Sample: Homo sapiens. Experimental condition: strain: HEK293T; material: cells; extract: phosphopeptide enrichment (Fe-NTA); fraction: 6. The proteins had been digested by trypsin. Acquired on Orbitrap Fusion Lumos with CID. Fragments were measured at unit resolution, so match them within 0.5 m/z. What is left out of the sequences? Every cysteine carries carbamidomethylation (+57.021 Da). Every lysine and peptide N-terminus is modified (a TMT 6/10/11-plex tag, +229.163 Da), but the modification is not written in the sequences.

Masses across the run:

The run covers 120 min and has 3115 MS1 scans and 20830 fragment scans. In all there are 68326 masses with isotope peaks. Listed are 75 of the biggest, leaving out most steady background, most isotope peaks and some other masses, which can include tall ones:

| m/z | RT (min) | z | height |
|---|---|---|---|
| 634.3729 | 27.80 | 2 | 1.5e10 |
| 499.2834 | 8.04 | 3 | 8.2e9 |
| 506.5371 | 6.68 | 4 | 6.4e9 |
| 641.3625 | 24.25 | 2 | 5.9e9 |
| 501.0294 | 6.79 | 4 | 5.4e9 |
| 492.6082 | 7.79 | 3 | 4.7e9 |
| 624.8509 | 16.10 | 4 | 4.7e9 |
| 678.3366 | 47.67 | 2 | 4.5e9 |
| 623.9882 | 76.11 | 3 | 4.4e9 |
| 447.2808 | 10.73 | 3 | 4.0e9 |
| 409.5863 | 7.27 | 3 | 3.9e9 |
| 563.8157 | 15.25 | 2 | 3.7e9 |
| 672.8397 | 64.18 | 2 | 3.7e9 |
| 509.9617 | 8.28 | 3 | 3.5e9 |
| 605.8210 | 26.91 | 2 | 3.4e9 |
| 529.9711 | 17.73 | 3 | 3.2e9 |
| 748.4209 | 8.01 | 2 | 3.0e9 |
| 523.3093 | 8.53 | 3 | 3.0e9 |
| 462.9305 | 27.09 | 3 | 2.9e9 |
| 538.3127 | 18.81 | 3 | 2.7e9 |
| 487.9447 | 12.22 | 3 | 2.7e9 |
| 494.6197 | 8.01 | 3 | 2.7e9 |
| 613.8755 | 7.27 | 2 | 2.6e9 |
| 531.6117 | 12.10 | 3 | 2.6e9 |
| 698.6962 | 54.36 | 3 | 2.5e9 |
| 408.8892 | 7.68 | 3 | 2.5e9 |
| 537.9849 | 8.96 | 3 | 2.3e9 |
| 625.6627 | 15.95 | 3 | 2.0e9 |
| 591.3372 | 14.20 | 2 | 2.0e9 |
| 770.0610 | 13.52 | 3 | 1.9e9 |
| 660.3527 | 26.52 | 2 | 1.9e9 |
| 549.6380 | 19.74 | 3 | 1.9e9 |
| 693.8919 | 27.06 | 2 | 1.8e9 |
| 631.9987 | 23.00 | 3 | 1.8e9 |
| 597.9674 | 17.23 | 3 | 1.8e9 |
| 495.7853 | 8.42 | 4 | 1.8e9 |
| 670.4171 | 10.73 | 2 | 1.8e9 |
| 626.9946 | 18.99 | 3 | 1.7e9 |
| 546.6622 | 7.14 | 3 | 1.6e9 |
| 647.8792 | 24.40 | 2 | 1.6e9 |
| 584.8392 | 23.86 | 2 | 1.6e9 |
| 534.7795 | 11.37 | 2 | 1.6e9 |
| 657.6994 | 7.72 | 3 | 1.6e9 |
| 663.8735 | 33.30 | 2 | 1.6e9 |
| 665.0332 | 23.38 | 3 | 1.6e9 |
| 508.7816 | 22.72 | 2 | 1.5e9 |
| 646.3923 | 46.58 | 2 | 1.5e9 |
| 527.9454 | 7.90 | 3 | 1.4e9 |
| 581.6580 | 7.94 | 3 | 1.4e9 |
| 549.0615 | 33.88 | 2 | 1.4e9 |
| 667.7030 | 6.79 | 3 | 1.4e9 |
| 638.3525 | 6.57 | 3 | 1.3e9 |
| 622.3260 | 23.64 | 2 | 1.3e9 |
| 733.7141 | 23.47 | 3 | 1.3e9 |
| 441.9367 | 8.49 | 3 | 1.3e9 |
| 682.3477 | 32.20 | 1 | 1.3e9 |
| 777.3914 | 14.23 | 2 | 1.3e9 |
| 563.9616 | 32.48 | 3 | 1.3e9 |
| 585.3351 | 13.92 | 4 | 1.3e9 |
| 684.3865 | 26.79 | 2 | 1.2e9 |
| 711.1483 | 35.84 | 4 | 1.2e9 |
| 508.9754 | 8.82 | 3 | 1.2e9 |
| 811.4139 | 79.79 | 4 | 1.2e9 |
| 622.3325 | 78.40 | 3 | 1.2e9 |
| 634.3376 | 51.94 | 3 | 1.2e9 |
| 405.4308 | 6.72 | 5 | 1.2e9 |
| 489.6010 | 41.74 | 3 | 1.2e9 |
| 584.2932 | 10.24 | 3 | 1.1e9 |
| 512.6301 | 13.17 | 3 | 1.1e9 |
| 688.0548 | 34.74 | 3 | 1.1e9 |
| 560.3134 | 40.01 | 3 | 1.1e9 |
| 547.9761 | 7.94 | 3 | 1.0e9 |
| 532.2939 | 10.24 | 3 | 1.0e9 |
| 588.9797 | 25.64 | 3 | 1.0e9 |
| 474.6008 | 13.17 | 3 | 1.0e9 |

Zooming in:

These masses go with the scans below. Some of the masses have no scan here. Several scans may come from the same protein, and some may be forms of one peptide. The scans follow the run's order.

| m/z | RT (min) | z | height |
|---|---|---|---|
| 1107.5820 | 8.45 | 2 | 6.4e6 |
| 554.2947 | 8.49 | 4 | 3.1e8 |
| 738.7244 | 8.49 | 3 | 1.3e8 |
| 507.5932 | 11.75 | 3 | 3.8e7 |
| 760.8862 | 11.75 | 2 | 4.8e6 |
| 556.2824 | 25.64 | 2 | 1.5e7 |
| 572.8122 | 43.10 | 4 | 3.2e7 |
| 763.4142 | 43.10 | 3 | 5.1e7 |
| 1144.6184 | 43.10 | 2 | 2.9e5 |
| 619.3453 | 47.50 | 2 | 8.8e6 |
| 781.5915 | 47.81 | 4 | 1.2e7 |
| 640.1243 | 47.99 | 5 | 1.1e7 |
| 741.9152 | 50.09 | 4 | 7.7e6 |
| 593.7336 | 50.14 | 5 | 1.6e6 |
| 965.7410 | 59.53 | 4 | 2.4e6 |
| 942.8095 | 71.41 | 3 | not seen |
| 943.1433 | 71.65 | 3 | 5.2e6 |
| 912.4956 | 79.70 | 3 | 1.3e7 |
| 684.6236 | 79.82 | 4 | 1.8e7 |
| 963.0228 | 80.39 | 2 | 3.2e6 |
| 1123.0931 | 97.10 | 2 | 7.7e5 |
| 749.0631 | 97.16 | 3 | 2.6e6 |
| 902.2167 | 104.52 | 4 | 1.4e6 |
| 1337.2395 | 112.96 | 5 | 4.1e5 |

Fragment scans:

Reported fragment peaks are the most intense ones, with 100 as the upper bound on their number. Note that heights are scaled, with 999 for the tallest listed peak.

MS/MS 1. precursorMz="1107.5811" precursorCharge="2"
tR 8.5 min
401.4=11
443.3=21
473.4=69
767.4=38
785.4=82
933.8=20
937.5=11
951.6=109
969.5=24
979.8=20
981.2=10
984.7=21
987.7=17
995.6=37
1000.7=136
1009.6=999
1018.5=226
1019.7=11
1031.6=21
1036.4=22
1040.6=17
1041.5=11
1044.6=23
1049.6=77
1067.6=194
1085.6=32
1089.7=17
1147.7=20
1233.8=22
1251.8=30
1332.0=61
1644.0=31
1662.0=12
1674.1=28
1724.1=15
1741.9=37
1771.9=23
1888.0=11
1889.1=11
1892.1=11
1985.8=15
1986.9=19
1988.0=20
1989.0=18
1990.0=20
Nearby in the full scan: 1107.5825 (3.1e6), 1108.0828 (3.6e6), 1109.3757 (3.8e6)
Candidate: GRPSKT(+79.97)PS(+79.97)PSQPK
Posterior probability: 85%
Ions assigned:
443.3,b2
473.4,y2
767.4,y5-H2O
785.4,y5
951.6,y7-H3PO4
984.7,b5
1031.6,y7-H2O
1049.6,y7
1067.6,b6-H3PO4
1147.7,b6-H2O
1644.0,b11-H3PO4
1674.1,y11-H3PO4
1741.9,b11
1771.9,y11

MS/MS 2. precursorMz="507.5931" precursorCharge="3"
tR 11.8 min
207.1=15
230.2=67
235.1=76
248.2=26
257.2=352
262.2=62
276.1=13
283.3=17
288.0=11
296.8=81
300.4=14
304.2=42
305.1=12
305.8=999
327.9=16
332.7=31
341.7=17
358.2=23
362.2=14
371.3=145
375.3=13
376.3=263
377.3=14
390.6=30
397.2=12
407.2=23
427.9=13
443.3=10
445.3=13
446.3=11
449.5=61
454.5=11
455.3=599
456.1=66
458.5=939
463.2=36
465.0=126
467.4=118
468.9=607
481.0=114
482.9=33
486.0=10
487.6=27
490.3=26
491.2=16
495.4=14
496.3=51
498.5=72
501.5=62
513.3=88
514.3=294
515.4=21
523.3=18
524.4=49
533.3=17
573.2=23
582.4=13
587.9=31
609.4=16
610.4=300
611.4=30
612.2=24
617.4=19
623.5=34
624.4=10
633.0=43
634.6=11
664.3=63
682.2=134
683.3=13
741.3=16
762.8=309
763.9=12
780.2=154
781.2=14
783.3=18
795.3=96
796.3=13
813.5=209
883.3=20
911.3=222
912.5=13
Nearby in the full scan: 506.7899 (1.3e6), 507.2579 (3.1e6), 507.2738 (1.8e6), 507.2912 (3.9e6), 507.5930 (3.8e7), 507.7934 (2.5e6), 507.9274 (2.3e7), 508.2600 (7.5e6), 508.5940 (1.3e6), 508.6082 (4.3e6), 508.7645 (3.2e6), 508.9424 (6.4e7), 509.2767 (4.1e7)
Candidate: QSS(+79.97)PAMPHK
Posterior probability: 95%
Ions assigned:
257.2,y2++
305.8,y3++
371.3,y4++
376.3,y1
377.3,y1 M+1
390.6,b5++
455.3,y6++
513.3,y2
514.3,b3-H3PO4
515.4,b3-H3PO4 M+1
524.4,b8-H3PO4++
610.4,y3
780.2,b5
781.2,b5 M+1
813.5,b6-H3PO4
911.3,b6

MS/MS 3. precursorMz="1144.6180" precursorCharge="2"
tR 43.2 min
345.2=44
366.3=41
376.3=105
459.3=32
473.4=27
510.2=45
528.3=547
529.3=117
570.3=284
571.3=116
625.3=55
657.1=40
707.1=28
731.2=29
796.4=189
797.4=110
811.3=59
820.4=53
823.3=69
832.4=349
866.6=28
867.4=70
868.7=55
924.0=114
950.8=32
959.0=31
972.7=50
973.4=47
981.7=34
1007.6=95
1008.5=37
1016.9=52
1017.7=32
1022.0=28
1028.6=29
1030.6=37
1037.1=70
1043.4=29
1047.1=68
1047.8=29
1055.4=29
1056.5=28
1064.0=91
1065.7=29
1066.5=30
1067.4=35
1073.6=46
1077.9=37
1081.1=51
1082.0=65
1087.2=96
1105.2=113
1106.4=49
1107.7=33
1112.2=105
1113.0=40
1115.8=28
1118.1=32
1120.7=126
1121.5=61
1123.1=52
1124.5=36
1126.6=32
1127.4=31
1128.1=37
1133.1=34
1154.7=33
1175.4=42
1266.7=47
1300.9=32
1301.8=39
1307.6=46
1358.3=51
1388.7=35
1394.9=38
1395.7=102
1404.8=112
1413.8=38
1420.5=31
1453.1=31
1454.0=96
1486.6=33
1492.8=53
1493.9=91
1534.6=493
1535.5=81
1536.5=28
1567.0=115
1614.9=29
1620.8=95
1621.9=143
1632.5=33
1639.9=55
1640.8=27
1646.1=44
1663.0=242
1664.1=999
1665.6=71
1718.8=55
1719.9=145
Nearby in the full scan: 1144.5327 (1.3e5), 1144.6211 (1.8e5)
Candidate: DNS(+79.97)PPPAFKPEPPK
Posterior probability: 99%
Ions assigned:
345.2,b1
376.3,y1
459.3,b2
473.4,y2
528.3,b3-H3PO4
529.3,b3-H3PO4 M+1
570.3,y3
571.3,y3 M+1
625.3,b4-H3PO4
796.4,y5
797.4,y5 M+1
820.4,b5
832.4,y11++
1300.9,y7
1394.9,b9-H3PO4
1492.8,b9
1620.8,b11-H3PO4
1646.1,y11-NH3
1663.0,y11
1718.8,b11

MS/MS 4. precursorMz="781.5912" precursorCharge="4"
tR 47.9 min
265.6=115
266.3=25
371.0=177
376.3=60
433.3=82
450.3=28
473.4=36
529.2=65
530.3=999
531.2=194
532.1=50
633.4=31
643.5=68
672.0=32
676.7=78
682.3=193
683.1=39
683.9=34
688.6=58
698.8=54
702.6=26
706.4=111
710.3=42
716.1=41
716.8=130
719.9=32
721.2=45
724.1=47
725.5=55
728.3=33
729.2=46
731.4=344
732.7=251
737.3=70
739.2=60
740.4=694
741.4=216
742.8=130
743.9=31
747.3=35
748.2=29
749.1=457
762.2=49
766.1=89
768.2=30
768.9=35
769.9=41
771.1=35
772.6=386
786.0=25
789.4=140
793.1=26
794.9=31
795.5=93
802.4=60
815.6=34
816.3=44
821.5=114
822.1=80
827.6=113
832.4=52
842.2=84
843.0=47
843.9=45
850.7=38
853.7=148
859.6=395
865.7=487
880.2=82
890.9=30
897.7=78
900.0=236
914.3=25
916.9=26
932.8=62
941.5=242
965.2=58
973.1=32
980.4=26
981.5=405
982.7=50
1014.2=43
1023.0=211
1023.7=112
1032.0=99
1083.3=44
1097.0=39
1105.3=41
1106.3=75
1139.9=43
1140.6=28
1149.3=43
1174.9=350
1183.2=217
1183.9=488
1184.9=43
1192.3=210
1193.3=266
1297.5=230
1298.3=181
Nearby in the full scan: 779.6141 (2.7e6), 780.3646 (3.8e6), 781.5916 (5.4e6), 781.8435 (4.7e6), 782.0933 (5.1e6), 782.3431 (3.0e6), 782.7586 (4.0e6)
Candidate: LDSSEMDHS(+79.97)ENEDYTM(+15.99)SSPLPGK
Posterior probability: 35%
Alternative assignments: LDSS(+79.97)EMDHSENEDYTM(+15.99)SSPLPGK, probability 30%; LDS(+79.97)SEMDHSENEDYTM(+15.99)SSPLPGK, probability 25%
Positional isomers that this scan does not fully resolve.
Ions assigned under the best match:
265.6,y3++
371.0,y5++
376.3,y1
433.3,y2
530.3,y3
531.2,y3 M+1
643.5,y4
672.0,b10-H3PO4++
706.4,y16+++
740.4,y5
741.4,y5 M+1
827.6,y6
842.2,b12++ or y13++
900.0,b13++
941.5,y15-H3PO4++
981.5,b14++
1023.0,b15-H2O++
1032.0,b15++
1192.3,b19-H3PO4++ or b18++
1297.5,b20++ or b21-H3PO4++

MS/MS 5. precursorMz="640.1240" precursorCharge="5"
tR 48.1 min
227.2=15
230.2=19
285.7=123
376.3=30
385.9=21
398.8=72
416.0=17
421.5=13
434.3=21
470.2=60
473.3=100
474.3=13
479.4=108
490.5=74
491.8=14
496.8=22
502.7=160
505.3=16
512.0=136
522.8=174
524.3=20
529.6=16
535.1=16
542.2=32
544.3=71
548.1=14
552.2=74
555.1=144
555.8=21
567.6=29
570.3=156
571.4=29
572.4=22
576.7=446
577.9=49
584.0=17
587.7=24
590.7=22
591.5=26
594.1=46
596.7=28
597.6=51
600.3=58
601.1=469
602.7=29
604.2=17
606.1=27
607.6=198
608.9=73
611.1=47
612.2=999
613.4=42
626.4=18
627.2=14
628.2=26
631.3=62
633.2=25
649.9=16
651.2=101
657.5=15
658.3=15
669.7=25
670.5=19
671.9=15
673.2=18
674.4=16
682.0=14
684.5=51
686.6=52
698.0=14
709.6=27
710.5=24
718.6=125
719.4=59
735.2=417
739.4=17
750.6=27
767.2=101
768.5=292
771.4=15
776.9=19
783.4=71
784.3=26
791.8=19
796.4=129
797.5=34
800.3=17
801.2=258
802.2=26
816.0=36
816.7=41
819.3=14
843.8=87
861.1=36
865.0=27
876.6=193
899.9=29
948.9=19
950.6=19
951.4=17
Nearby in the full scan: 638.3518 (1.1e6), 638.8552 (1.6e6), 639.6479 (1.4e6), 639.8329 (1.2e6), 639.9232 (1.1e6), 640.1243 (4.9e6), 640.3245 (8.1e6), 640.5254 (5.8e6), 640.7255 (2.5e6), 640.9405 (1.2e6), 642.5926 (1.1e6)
Relative to scan 3, this peptide measures about 908.36 Da heavier. The peaks in common include that scan's y1, y2, y3 and y5.
Candidate: AASS(+79.97)DQLRDNS(+79.97)PPPAFKPEPPK
Posterior probability: 60%
Alternative assignments: AAS(+79.97)SDQLRDNS(+79.97)PPPAFKPEPPK, probability 40%
Positional isomers that this scan does not fully resolve.
Ions assigned under the best match:
285.7,y3++
376.3,y1
473.3,y2
474.3,y2 M+1
555.1,y11+++
570.3,y3
571.4,y3 M+1
651.2,y7++
718.6,b11-H3PO4++
735.2,y9++
767.2,b12-H3PO4++
796.4,y5
797.5,y5 M+1
801.2,b17+++
816.0,b13-H3PO4++
843.8,b19-H3PO4+++
876.6,b19+++
899.9,b15-H3PO4++

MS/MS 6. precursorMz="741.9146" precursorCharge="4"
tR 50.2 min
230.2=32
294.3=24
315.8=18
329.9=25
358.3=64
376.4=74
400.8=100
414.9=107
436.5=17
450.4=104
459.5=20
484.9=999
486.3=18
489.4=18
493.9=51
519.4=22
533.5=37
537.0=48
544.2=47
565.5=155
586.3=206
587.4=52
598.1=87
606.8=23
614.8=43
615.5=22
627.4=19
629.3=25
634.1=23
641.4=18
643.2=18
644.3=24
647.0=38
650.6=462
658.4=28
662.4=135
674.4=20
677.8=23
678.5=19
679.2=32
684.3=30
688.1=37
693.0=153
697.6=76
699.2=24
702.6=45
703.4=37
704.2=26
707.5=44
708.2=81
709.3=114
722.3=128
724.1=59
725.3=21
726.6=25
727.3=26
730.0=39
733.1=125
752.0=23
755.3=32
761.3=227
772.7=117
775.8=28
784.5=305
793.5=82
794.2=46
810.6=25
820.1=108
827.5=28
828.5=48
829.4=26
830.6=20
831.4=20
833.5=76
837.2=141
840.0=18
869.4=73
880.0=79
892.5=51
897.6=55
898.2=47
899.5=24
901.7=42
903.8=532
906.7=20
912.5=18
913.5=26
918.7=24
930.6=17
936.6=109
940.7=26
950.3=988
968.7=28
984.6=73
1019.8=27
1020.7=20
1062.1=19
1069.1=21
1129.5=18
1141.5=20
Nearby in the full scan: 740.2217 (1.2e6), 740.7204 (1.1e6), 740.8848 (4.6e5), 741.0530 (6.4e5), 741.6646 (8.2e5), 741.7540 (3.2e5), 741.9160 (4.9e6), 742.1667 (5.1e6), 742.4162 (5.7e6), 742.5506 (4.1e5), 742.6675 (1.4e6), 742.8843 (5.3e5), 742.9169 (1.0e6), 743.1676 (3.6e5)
Candidate: KAGLAS(+79.97)PEEEDAVGKEPLK
Posterior probability: 99%
Ions assigned:
376.4,y1
414.9,b4++
450.4,b5++
484.9,b6-H3PO4++
533.5,b7-H3PO4++
565.5,y6++
586.3,y3
598.1,b8-H3PO4++
650.6,y8++
658.4,b2
662.4,b9-H3PO4++
708.2,y9++
772.7,y10++
784.5,b11-H3PO4++
793.5,y18+++ or b17-H3PO4+++
820.1,b12-H3PO4++
837.2,y11++
898.2,b14-H3PO4++
899.5,b5
950.3,y13++
968.7,b6-H3PO4
1069.1,y15++

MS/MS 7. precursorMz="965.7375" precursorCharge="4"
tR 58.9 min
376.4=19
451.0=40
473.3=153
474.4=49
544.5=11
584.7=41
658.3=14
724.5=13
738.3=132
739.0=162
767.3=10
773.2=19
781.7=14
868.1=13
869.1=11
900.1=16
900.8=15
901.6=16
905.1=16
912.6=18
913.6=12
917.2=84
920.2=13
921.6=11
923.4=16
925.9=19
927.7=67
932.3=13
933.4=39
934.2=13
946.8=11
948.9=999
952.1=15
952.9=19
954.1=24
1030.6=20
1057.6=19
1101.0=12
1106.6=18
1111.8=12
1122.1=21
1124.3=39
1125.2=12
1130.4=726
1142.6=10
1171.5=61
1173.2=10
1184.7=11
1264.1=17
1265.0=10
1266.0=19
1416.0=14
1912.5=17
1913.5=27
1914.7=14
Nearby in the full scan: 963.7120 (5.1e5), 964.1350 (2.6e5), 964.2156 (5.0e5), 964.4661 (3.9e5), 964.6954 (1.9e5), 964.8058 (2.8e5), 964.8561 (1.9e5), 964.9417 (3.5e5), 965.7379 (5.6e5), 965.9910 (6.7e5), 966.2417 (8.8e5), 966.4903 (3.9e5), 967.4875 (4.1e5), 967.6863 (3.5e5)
Candidate: SILKPST(+79.97)PIPPQEGEEVGESSEEQDNAPK
Posterior probability: 50%
Alternative assignments: SILKPS(+79.97)TPIPPQEGEEVGESSEEQDNAPK, probability 35%; S(+79.97)ILKPSTPIPPQEGEEVGESSEEQDNAPK, probability 10%
Positional isomers that this scan does not fully resolve.
Ions assigned under the best match:
451.0,b4++
473.3,y2
474.4,y2 M+1
584.7,b7-H3PO4++
738.3,b10-H3PO4++ or b9++
1030.6,y7
1171.5,b17++

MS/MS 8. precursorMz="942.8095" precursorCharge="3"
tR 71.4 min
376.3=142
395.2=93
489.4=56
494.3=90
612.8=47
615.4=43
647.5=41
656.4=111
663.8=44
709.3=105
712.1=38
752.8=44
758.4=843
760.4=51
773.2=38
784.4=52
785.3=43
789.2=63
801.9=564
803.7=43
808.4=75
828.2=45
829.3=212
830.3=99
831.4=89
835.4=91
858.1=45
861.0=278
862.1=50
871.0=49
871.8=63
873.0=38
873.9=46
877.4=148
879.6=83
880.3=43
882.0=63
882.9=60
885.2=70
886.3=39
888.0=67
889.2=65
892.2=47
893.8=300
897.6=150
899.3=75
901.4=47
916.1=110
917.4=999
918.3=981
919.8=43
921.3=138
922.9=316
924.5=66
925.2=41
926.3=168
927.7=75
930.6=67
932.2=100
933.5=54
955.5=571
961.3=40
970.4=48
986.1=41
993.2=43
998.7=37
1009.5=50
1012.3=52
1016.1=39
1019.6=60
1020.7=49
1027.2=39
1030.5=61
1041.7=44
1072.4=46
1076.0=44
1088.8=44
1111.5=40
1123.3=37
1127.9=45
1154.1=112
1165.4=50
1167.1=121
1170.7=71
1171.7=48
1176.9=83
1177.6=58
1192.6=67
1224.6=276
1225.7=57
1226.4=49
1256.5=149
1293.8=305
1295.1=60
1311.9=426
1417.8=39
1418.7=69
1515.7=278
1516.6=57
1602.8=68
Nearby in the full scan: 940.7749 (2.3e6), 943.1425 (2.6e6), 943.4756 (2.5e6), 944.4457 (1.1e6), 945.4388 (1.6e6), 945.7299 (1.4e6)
Candidate: YTPPTQPPISPPYQEACT(+79.97)LK
Posterior probability: 99%
Ions assigned:
376.3,y1
395.2,b5++
489.4,y2
494.3,b2
656.4,b10++
709.3,y10-H3PO4++
752.8,y11-H3PO4++
758.4,y10++
801.9,y11++
835.4,b13++
901.4,y5
917.4,b6
955.5,y14++
1019.6,y15++
1030.5,y6
1111.5,b8
1167.1,y18++
1176.9,b19-H3PO4++
1224.6,b9
1225.7,b9 M+1
1311.9,b10
1417.8,y10-H3PO4
1418.7,y9
1515.7,y10
1516.6,y10 M+1
1602.8,y11

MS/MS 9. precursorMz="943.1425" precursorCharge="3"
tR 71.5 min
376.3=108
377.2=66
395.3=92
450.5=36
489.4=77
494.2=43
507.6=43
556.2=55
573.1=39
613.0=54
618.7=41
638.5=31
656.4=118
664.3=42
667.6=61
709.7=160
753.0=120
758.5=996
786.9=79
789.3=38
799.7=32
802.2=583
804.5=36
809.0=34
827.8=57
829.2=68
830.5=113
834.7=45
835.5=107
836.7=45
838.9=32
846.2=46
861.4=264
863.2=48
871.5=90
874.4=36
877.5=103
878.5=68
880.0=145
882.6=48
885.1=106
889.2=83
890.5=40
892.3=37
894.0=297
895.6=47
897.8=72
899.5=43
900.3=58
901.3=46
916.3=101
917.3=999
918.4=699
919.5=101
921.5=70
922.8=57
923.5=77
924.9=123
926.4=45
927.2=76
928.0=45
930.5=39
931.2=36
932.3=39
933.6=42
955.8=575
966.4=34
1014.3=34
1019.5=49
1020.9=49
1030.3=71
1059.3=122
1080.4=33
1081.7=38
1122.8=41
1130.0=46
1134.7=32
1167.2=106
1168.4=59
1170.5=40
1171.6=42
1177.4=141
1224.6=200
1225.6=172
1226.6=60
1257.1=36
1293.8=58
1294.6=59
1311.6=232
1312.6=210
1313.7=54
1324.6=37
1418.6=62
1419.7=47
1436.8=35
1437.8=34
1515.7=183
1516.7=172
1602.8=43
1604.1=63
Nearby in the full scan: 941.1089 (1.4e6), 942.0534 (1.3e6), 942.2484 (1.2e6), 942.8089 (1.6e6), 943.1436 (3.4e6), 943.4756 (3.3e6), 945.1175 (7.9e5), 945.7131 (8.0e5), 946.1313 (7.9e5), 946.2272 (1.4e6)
Candidate: YTPPTQPPISPPYQEACT(+79.97)LK picked at isotope +1
Posterior probability: 98%
Ions assigned:
376.3,y1
395.3,b5++
489.4,y2
494.2,b2
656.4,b10++
709.7,y10-H3PO4++ or y9++
753.0,y11-H3PO4++
758.5,y10++
789.3,b5
802.2,y11++
830.5,y4
917.3,b6
918.4,b6 M+1
955.8,y14++
1019.5,y15++
1167.2,y18++
1177.4,b19-H3PO4++
1224.6,b9
1225.6,b9 M+1
1311.6,b10
1312.6,b10 M+1
1418.6,y9
1419.7,y9 M+1
1515.7,y10
1516.7,y10 M+1
1602.8,y11

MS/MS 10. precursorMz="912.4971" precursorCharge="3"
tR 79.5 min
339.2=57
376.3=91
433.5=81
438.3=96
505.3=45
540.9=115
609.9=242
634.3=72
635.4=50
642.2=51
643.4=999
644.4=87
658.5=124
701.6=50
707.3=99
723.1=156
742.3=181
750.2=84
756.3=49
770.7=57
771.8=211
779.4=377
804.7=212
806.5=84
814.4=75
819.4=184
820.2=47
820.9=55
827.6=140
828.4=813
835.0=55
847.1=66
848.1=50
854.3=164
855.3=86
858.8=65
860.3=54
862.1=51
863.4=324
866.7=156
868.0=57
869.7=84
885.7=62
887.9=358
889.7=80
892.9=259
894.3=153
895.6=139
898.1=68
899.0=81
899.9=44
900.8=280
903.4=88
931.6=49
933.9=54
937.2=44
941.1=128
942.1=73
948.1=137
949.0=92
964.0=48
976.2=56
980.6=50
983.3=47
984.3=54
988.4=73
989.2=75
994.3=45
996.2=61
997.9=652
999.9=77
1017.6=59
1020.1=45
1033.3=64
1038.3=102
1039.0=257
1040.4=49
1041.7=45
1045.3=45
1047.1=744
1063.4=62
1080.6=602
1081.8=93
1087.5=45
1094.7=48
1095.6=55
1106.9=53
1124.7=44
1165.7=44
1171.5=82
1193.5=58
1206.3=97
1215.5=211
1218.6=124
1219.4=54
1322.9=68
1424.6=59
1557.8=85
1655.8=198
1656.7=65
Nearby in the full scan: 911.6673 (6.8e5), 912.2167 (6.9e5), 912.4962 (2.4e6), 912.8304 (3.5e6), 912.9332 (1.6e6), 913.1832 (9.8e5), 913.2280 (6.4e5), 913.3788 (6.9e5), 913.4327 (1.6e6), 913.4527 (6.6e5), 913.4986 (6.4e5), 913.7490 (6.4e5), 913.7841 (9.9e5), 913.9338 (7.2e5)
Candidate: KATNES(+79.97)EDEIPQLVPIGK
Posterior probability: 85%
Alternative assignments: KAT(+79.97)NESEDEIPQLVPIGK, probability 15%
Positional isomers that this scan does not fully resolve.
Ions assigned under the best match:
376.3,y1
433.5,y2
540.9,y8++
643.4,y4
644.4,y4 M+1
658.5,b2 or b8-H3PO4++
707.3,b8++
723.1,b9-H3PO4++
742.3,y5 or b3-NH3
771.8,b9++
779.4,b10-H3PO4++
819.4,b10-H2O++
828.4,b10++
941.1,b12++
997.9,b13++ or b14-H3PO4++
1038.3,b14-H2O++
1047.1,b14++
1080.6,y8
1081.8,y8 M+1
1095.6,b15++
1171.5,b17-H2O++
1322.9,y10
1557.8,b10-H3PO4
1655.8,b10
1656.7,b10 M+1

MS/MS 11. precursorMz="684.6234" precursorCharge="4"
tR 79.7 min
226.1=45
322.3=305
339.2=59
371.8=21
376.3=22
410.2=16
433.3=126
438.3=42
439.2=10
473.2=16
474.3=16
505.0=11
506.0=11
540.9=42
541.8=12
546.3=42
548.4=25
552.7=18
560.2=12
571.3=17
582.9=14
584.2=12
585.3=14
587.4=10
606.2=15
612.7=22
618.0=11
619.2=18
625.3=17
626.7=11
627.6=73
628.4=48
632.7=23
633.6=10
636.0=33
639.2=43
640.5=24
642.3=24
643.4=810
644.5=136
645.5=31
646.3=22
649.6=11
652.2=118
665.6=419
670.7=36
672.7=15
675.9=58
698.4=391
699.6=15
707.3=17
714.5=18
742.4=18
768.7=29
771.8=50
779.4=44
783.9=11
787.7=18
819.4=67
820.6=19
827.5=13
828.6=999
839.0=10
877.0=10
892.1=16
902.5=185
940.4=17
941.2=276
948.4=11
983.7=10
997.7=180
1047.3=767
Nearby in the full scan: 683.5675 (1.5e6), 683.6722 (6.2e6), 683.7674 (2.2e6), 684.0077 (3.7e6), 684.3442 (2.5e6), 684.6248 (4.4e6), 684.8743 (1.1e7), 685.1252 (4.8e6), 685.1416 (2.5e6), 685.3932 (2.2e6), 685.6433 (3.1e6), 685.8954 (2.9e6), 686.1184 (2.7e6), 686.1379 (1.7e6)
Same neutral mass as scan 10, at another charge and at about the same time. Recurring here: that scan's b9++, b10++, b12++, b14++, y1, y2, y4 and y8++.
Candidate: KATNES(+79.97)EDEIPQLVPIGK
Posterior probability: 60%
Alternative assignments: KAT(+79.97)NESEDEIPQLVPIGK, probability 35%
Positional isomers that this scan does not fully resolve.
Ions assigned under the best match:
322.3,y4++
376.3,y1
433.3,y2
540.9,y8++
546.3,y3
640.5,b2-H2O
643.4,y4
644.5,y4 M+1
771.8,b9++
779.4,b10-H3PO4++
819.4,b10-H2O++
828.6,b10++
941.2,b12++
997.7,b13++
1047.3,b14++

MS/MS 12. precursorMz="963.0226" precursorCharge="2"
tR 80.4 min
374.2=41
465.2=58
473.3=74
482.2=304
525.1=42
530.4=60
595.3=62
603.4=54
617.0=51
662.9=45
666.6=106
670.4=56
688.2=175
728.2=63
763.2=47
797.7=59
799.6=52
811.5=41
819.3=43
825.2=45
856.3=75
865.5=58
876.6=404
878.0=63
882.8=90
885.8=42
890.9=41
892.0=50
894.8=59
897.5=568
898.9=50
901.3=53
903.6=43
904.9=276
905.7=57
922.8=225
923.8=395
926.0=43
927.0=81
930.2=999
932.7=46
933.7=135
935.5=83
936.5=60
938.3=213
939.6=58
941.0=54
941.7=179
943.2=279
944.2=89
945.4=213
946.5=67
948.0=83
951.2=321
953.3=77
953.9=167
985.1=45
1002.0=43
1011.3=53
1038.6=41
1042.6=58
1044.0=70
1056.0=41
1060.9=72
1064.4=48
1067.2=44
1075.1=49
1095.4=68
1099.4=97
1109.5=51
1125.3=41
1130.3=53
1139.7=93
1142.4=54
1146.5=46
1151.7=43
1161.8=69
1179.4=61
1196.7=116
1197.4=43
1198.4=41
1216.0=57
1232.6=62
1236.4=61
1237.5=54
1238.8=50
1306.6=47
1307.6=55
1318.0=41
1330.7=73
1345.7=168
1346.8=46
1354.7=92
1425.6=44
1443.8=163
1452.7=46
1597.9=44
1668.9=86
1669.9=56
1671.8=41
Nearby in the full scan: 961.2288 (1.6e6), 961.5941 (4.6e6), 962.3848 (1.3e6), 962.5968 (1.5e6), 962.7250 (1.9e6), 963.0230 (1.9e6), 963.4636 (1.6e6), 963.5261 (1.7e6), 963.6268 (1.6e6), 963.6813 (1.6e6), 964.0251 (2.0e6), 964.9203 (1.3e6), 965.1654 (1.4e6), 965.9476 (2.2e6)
Candidate: SGVGTGPPS(+79.97)PIALPPLR
Posterior probability: 90%
Alternative assignments: SGVGT(+79.97)GPPSPIALPPLR, probability 5%
Positional isomers that this scan does not fully resolve.
Ions assigned under the best match:
374.2,b2
473.3,b3
482.2,y4
530.4,b4
595.3,y5
603.4,a5
666.6,y6
670.4,b6-H2O
688.2,b6
876.6,y8
945.4,y9-H3PO4
946.5,y9-H3PO4 M+1
953.9,parent-H2O++
1042.6,y10-H3PO4
1139.7,y11-H3PO4
1146.5,b10
1161.8,b11-H3PO4
1196.7,y12-H3PO4
1330.7,b12
1345.7,b13-H3PO4
1346.8,b13-H3PO4 M+1
1354.7,y14-H3PO4
1443.8,b13
1452.7,y14

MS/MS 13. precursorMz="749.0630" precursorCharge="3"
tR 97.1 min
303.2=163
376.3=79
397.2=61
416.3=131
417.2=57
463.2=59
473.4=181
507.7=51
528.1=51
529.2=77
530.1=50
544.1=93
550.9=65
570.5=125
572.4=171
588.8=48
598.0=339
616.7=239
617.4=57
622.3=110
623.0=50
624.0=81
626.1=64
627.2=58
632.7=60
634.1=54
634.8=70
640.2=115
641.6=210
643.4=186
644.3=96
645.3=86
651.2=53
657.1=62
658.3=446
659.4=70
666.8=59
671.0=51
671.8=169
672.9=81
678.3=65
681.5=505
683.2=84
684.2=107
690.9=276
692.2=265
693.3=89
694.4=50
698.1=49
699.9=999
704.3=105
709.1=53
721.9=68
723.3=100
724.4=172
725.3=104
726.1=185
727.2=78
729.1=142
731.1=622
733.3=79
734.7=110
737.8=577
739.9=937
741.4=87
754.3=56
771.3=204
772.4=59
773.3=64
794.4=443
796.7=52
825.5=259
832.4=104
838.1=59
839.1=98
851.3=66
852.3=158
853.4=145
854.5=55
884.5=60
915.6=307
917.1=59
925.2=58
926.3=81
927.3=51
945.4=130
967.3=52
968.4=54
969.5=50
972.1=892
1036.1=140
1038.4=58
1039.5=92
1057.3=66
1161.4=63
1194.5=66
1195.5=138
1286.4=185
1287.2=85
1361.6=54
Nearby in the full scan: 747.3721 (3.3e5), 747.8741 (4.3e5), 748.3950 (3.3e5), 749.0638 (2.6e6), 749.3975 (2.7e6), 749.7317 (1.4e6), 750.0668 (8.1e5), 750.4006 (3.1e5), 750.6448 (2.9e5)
Candidate: S(+79.97)PPLQLSEAELLNQLQR
Posterior probability: 98%
Ions assigned:
303.2,y2
397.2,b1
416.3,y3
544.1,y4
572.4,b8-H2O++
616.7,b9++
658.3,y5
659.4,y5 M+1
681.5,b10++
704.3,b4
737.8,b11++
771.3,y6 or y13++
794.4,b12++
832.4,b5
884.5,y7
915.6,b14++
925.2,y16++
945.4,b6
972.1,b15++
1036.1,b16++
1161.4,b8
1361.6,b10

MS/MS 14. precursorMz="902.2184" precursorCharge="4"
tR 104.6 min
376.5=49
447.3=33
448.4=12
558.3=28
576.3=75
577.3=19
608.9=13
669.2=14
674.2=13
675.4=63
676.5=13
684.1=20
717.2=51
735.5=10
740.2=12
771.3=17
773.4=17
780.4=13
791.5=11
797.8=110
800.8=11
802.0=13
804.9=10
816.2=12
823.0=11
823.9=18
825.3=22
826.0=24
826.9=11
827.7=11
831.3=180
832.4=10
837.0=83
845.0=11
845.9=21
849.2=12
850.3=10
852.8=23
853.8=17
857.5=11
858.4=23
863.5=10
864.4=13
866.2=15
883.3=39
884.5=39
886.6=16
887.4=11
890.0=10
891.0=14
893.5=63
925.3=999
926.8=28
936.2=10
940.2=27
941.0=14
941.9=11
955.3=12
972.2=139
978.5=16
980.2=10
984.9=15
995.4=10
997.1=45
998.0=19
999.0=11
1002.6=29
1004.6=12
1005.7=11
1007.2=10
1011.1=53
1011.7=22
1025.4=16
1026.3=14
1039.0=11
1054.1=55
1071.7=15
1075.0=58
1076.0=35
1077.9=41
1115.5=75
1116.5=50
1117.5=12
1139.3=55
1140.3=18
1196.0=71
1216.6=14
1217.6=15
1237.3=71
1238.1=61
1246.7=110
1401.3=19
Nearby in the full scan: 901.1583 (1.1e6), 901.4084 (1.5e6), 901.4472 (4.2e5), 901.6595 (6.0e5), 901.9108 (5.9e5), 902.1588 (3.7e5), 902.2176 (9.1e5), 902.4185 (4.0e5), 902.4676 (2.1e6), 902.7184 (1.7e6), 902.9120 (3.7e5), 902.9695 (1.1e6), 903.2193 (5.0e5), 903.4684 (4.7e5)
Candidate: VDS(+79.97)PGRTEPCTAALDLGVQLTPETLVEAK
Posterior probability: 45%
Alternative assignments: VDSPGRTEPCT(+79.97)AALDLGVQLTPETLVEAK, probability 40%; VDSPGRT(+79.97)EPCTAALDLGVQLTPETLVEAK, probability 10%
Positional isomers that this scan does not fully resolve.
Ions assigned under the best match:
447.3,y2
448.4,y2 M+1
675.4,y4
676.5,y4 M+1
997.1,b16++
1075.0,b18++
1115.5,y8
1116.5,y8 M+1
1139.3,b19++

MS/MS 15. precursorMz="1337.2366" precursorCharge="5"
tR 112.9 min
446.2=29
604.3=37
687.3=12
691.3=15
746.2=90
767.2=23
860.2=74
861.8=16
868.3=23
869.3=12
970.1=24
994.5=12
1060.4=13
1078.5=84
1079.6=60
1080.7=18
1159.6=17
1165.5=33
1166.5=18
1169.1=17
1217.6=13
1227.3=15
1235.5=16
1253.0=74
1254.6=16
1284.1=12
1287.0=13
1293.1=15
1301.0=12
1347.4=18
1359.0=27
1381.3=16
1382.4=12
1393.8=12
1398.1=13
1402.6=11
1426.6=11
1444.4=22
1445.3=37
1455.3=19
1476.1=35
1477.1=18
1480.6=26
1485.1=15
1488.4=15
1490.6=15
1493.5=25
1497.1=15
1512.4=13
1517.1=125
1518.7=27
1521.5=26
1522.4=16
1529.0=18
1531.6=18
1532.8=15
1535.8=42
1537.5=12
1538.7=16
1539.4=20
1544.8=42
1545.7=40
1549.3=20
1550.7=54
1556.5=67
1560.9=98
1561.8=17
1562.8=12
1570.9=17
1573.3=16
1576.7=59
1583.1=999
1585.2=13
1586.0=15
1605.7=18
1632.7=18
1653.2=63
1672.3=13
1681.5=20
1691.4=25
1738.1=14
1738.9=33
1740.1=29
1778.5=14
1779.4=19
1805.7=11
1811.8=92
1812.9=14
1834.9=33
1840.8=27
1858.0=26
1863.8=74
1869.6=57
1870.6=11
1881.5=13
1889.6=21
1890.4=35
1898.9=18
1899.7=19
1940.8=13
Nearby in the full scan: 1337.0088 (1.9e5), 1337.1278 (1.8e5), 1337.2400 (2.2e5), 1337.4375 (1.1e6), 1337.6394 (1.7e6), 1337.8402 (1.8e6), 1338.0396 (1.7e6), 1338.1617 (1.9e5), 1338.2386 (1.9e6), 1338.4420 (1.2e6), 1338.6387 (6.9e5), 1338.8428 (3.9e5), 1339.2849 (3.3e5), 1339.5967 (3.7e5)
Candidate: none found

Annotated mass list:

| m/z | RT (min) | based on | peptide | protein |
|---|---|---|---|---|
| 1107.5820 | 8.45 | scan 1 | GRPSKT(+79.97)PS(+79.97)PSQPK | PDS5B |
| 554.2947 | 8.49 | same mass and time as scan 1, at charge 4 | GRPSKT(+79.97)PS(+79.97)PSQPK | PDS5B |
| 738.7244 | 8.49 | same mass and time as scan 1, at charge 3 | GRPSKT(+79.97)PS(+79.97)PSQPK | PDS5B |
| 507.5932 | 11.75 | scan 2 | QSS(+79.97)PAMPHK | TNIK |
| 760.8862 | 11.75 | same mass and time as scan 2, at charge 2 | QSS(+79.97)PAMPHK | TNIK |
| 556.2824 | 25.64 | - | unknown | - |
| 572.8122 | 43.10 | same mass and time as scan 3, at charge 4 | DNS(+79.97)PPPAFKPEPPK | TJP2 |
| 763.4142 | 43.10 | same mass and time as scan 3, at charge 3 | DNS(+79.97)PPPAFKPEPPK | TJP2 |
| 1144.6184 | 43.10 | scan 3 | DNS(+79.97)PPPAFKPEPPK | TJP2 |
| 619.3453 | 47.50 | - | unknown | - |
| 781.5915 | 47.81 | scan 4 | LDSSEMDHS(+79.97)ENEDYTM(+15.99)SSPLPGK (site uncertain) | PDS5B |
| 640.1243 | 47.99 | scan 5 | AASS(+79.97)DQLRDNS(+79.97)PPPAFKPEPPK (site uncertain) | TJP2 |
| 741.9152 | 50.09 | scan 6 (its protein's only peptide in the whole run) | KAGLAS(+79.97)PEEEDAVGKEPLK | TIMELESS (rests on one peptide) |
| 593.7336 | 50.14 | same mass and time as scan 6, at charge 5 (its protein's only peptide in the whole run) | KAGLAS(+79.97)PEEEDAVGKEPLK | TIMELESS (rests on one peptide) |
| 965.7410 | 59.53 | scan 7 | SILKPST(+79.97)PIPPQEGEEVGESSEEQDNAPK (site uncertain) | TJP2 |
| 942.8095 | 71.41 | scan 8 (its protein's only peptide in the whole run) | YTPPTQPPISPPYQEACT(+79.97)LK | FTSJ1 (rests on one peptide) |
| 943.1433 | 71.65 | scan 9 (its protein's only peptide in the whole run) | YTPPTQPPISPPYQEACT(+79.97)LK picked at isotope +1 | FTSJ1 (rests on one peptide) |
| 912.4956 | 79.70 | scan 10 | KATNES(+79.97)EDEIPQLVPIGK (site uncertain) | RSL1D1 |
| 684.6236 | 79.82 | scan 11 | KATNES(+79.97)EDEIPQLVPIGK (site uncertain) | RSL1D1 |
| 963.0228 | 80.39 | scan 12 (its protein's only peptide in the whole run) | SGVGTGPPS(+79.97)PIALPPLR (site uncertain) | DYRK2 (rests on one peptide) |
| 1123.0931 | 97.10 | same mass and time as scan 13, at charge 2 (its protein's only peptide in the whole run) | S(+79.97)PPLQLSEAELLNQLQR | ZNF646 (rests on one peptide) |
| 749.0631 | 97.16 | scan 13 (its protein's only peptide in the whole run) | S(+79.97)PPLQLSEAELLNQLQR | ZNF646 (rests on one peptide) |
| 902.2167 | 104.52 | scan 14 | VDS(+79.97)PGRTEPCTAALDLGVQLTPETLVEAK (site uncertain) | TNRC18 |
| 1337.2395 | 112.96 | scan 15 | unknown | - |

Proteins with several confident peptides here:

- Scans 1 and 4: 2 peptides of Sister chromatid cohesion protein PDS5 homolog B (PDS5B, Q9NTI5). These scans cover residues 1174-1196 and 1376-1388 of its 1447 residues.
- Scans 3, 5 and 7: 3 peptides of Tight junction protein 2 (TJP2, Q9UDY2). These scans cover residues 976-997 and 1048-1076 of its 1190 residues.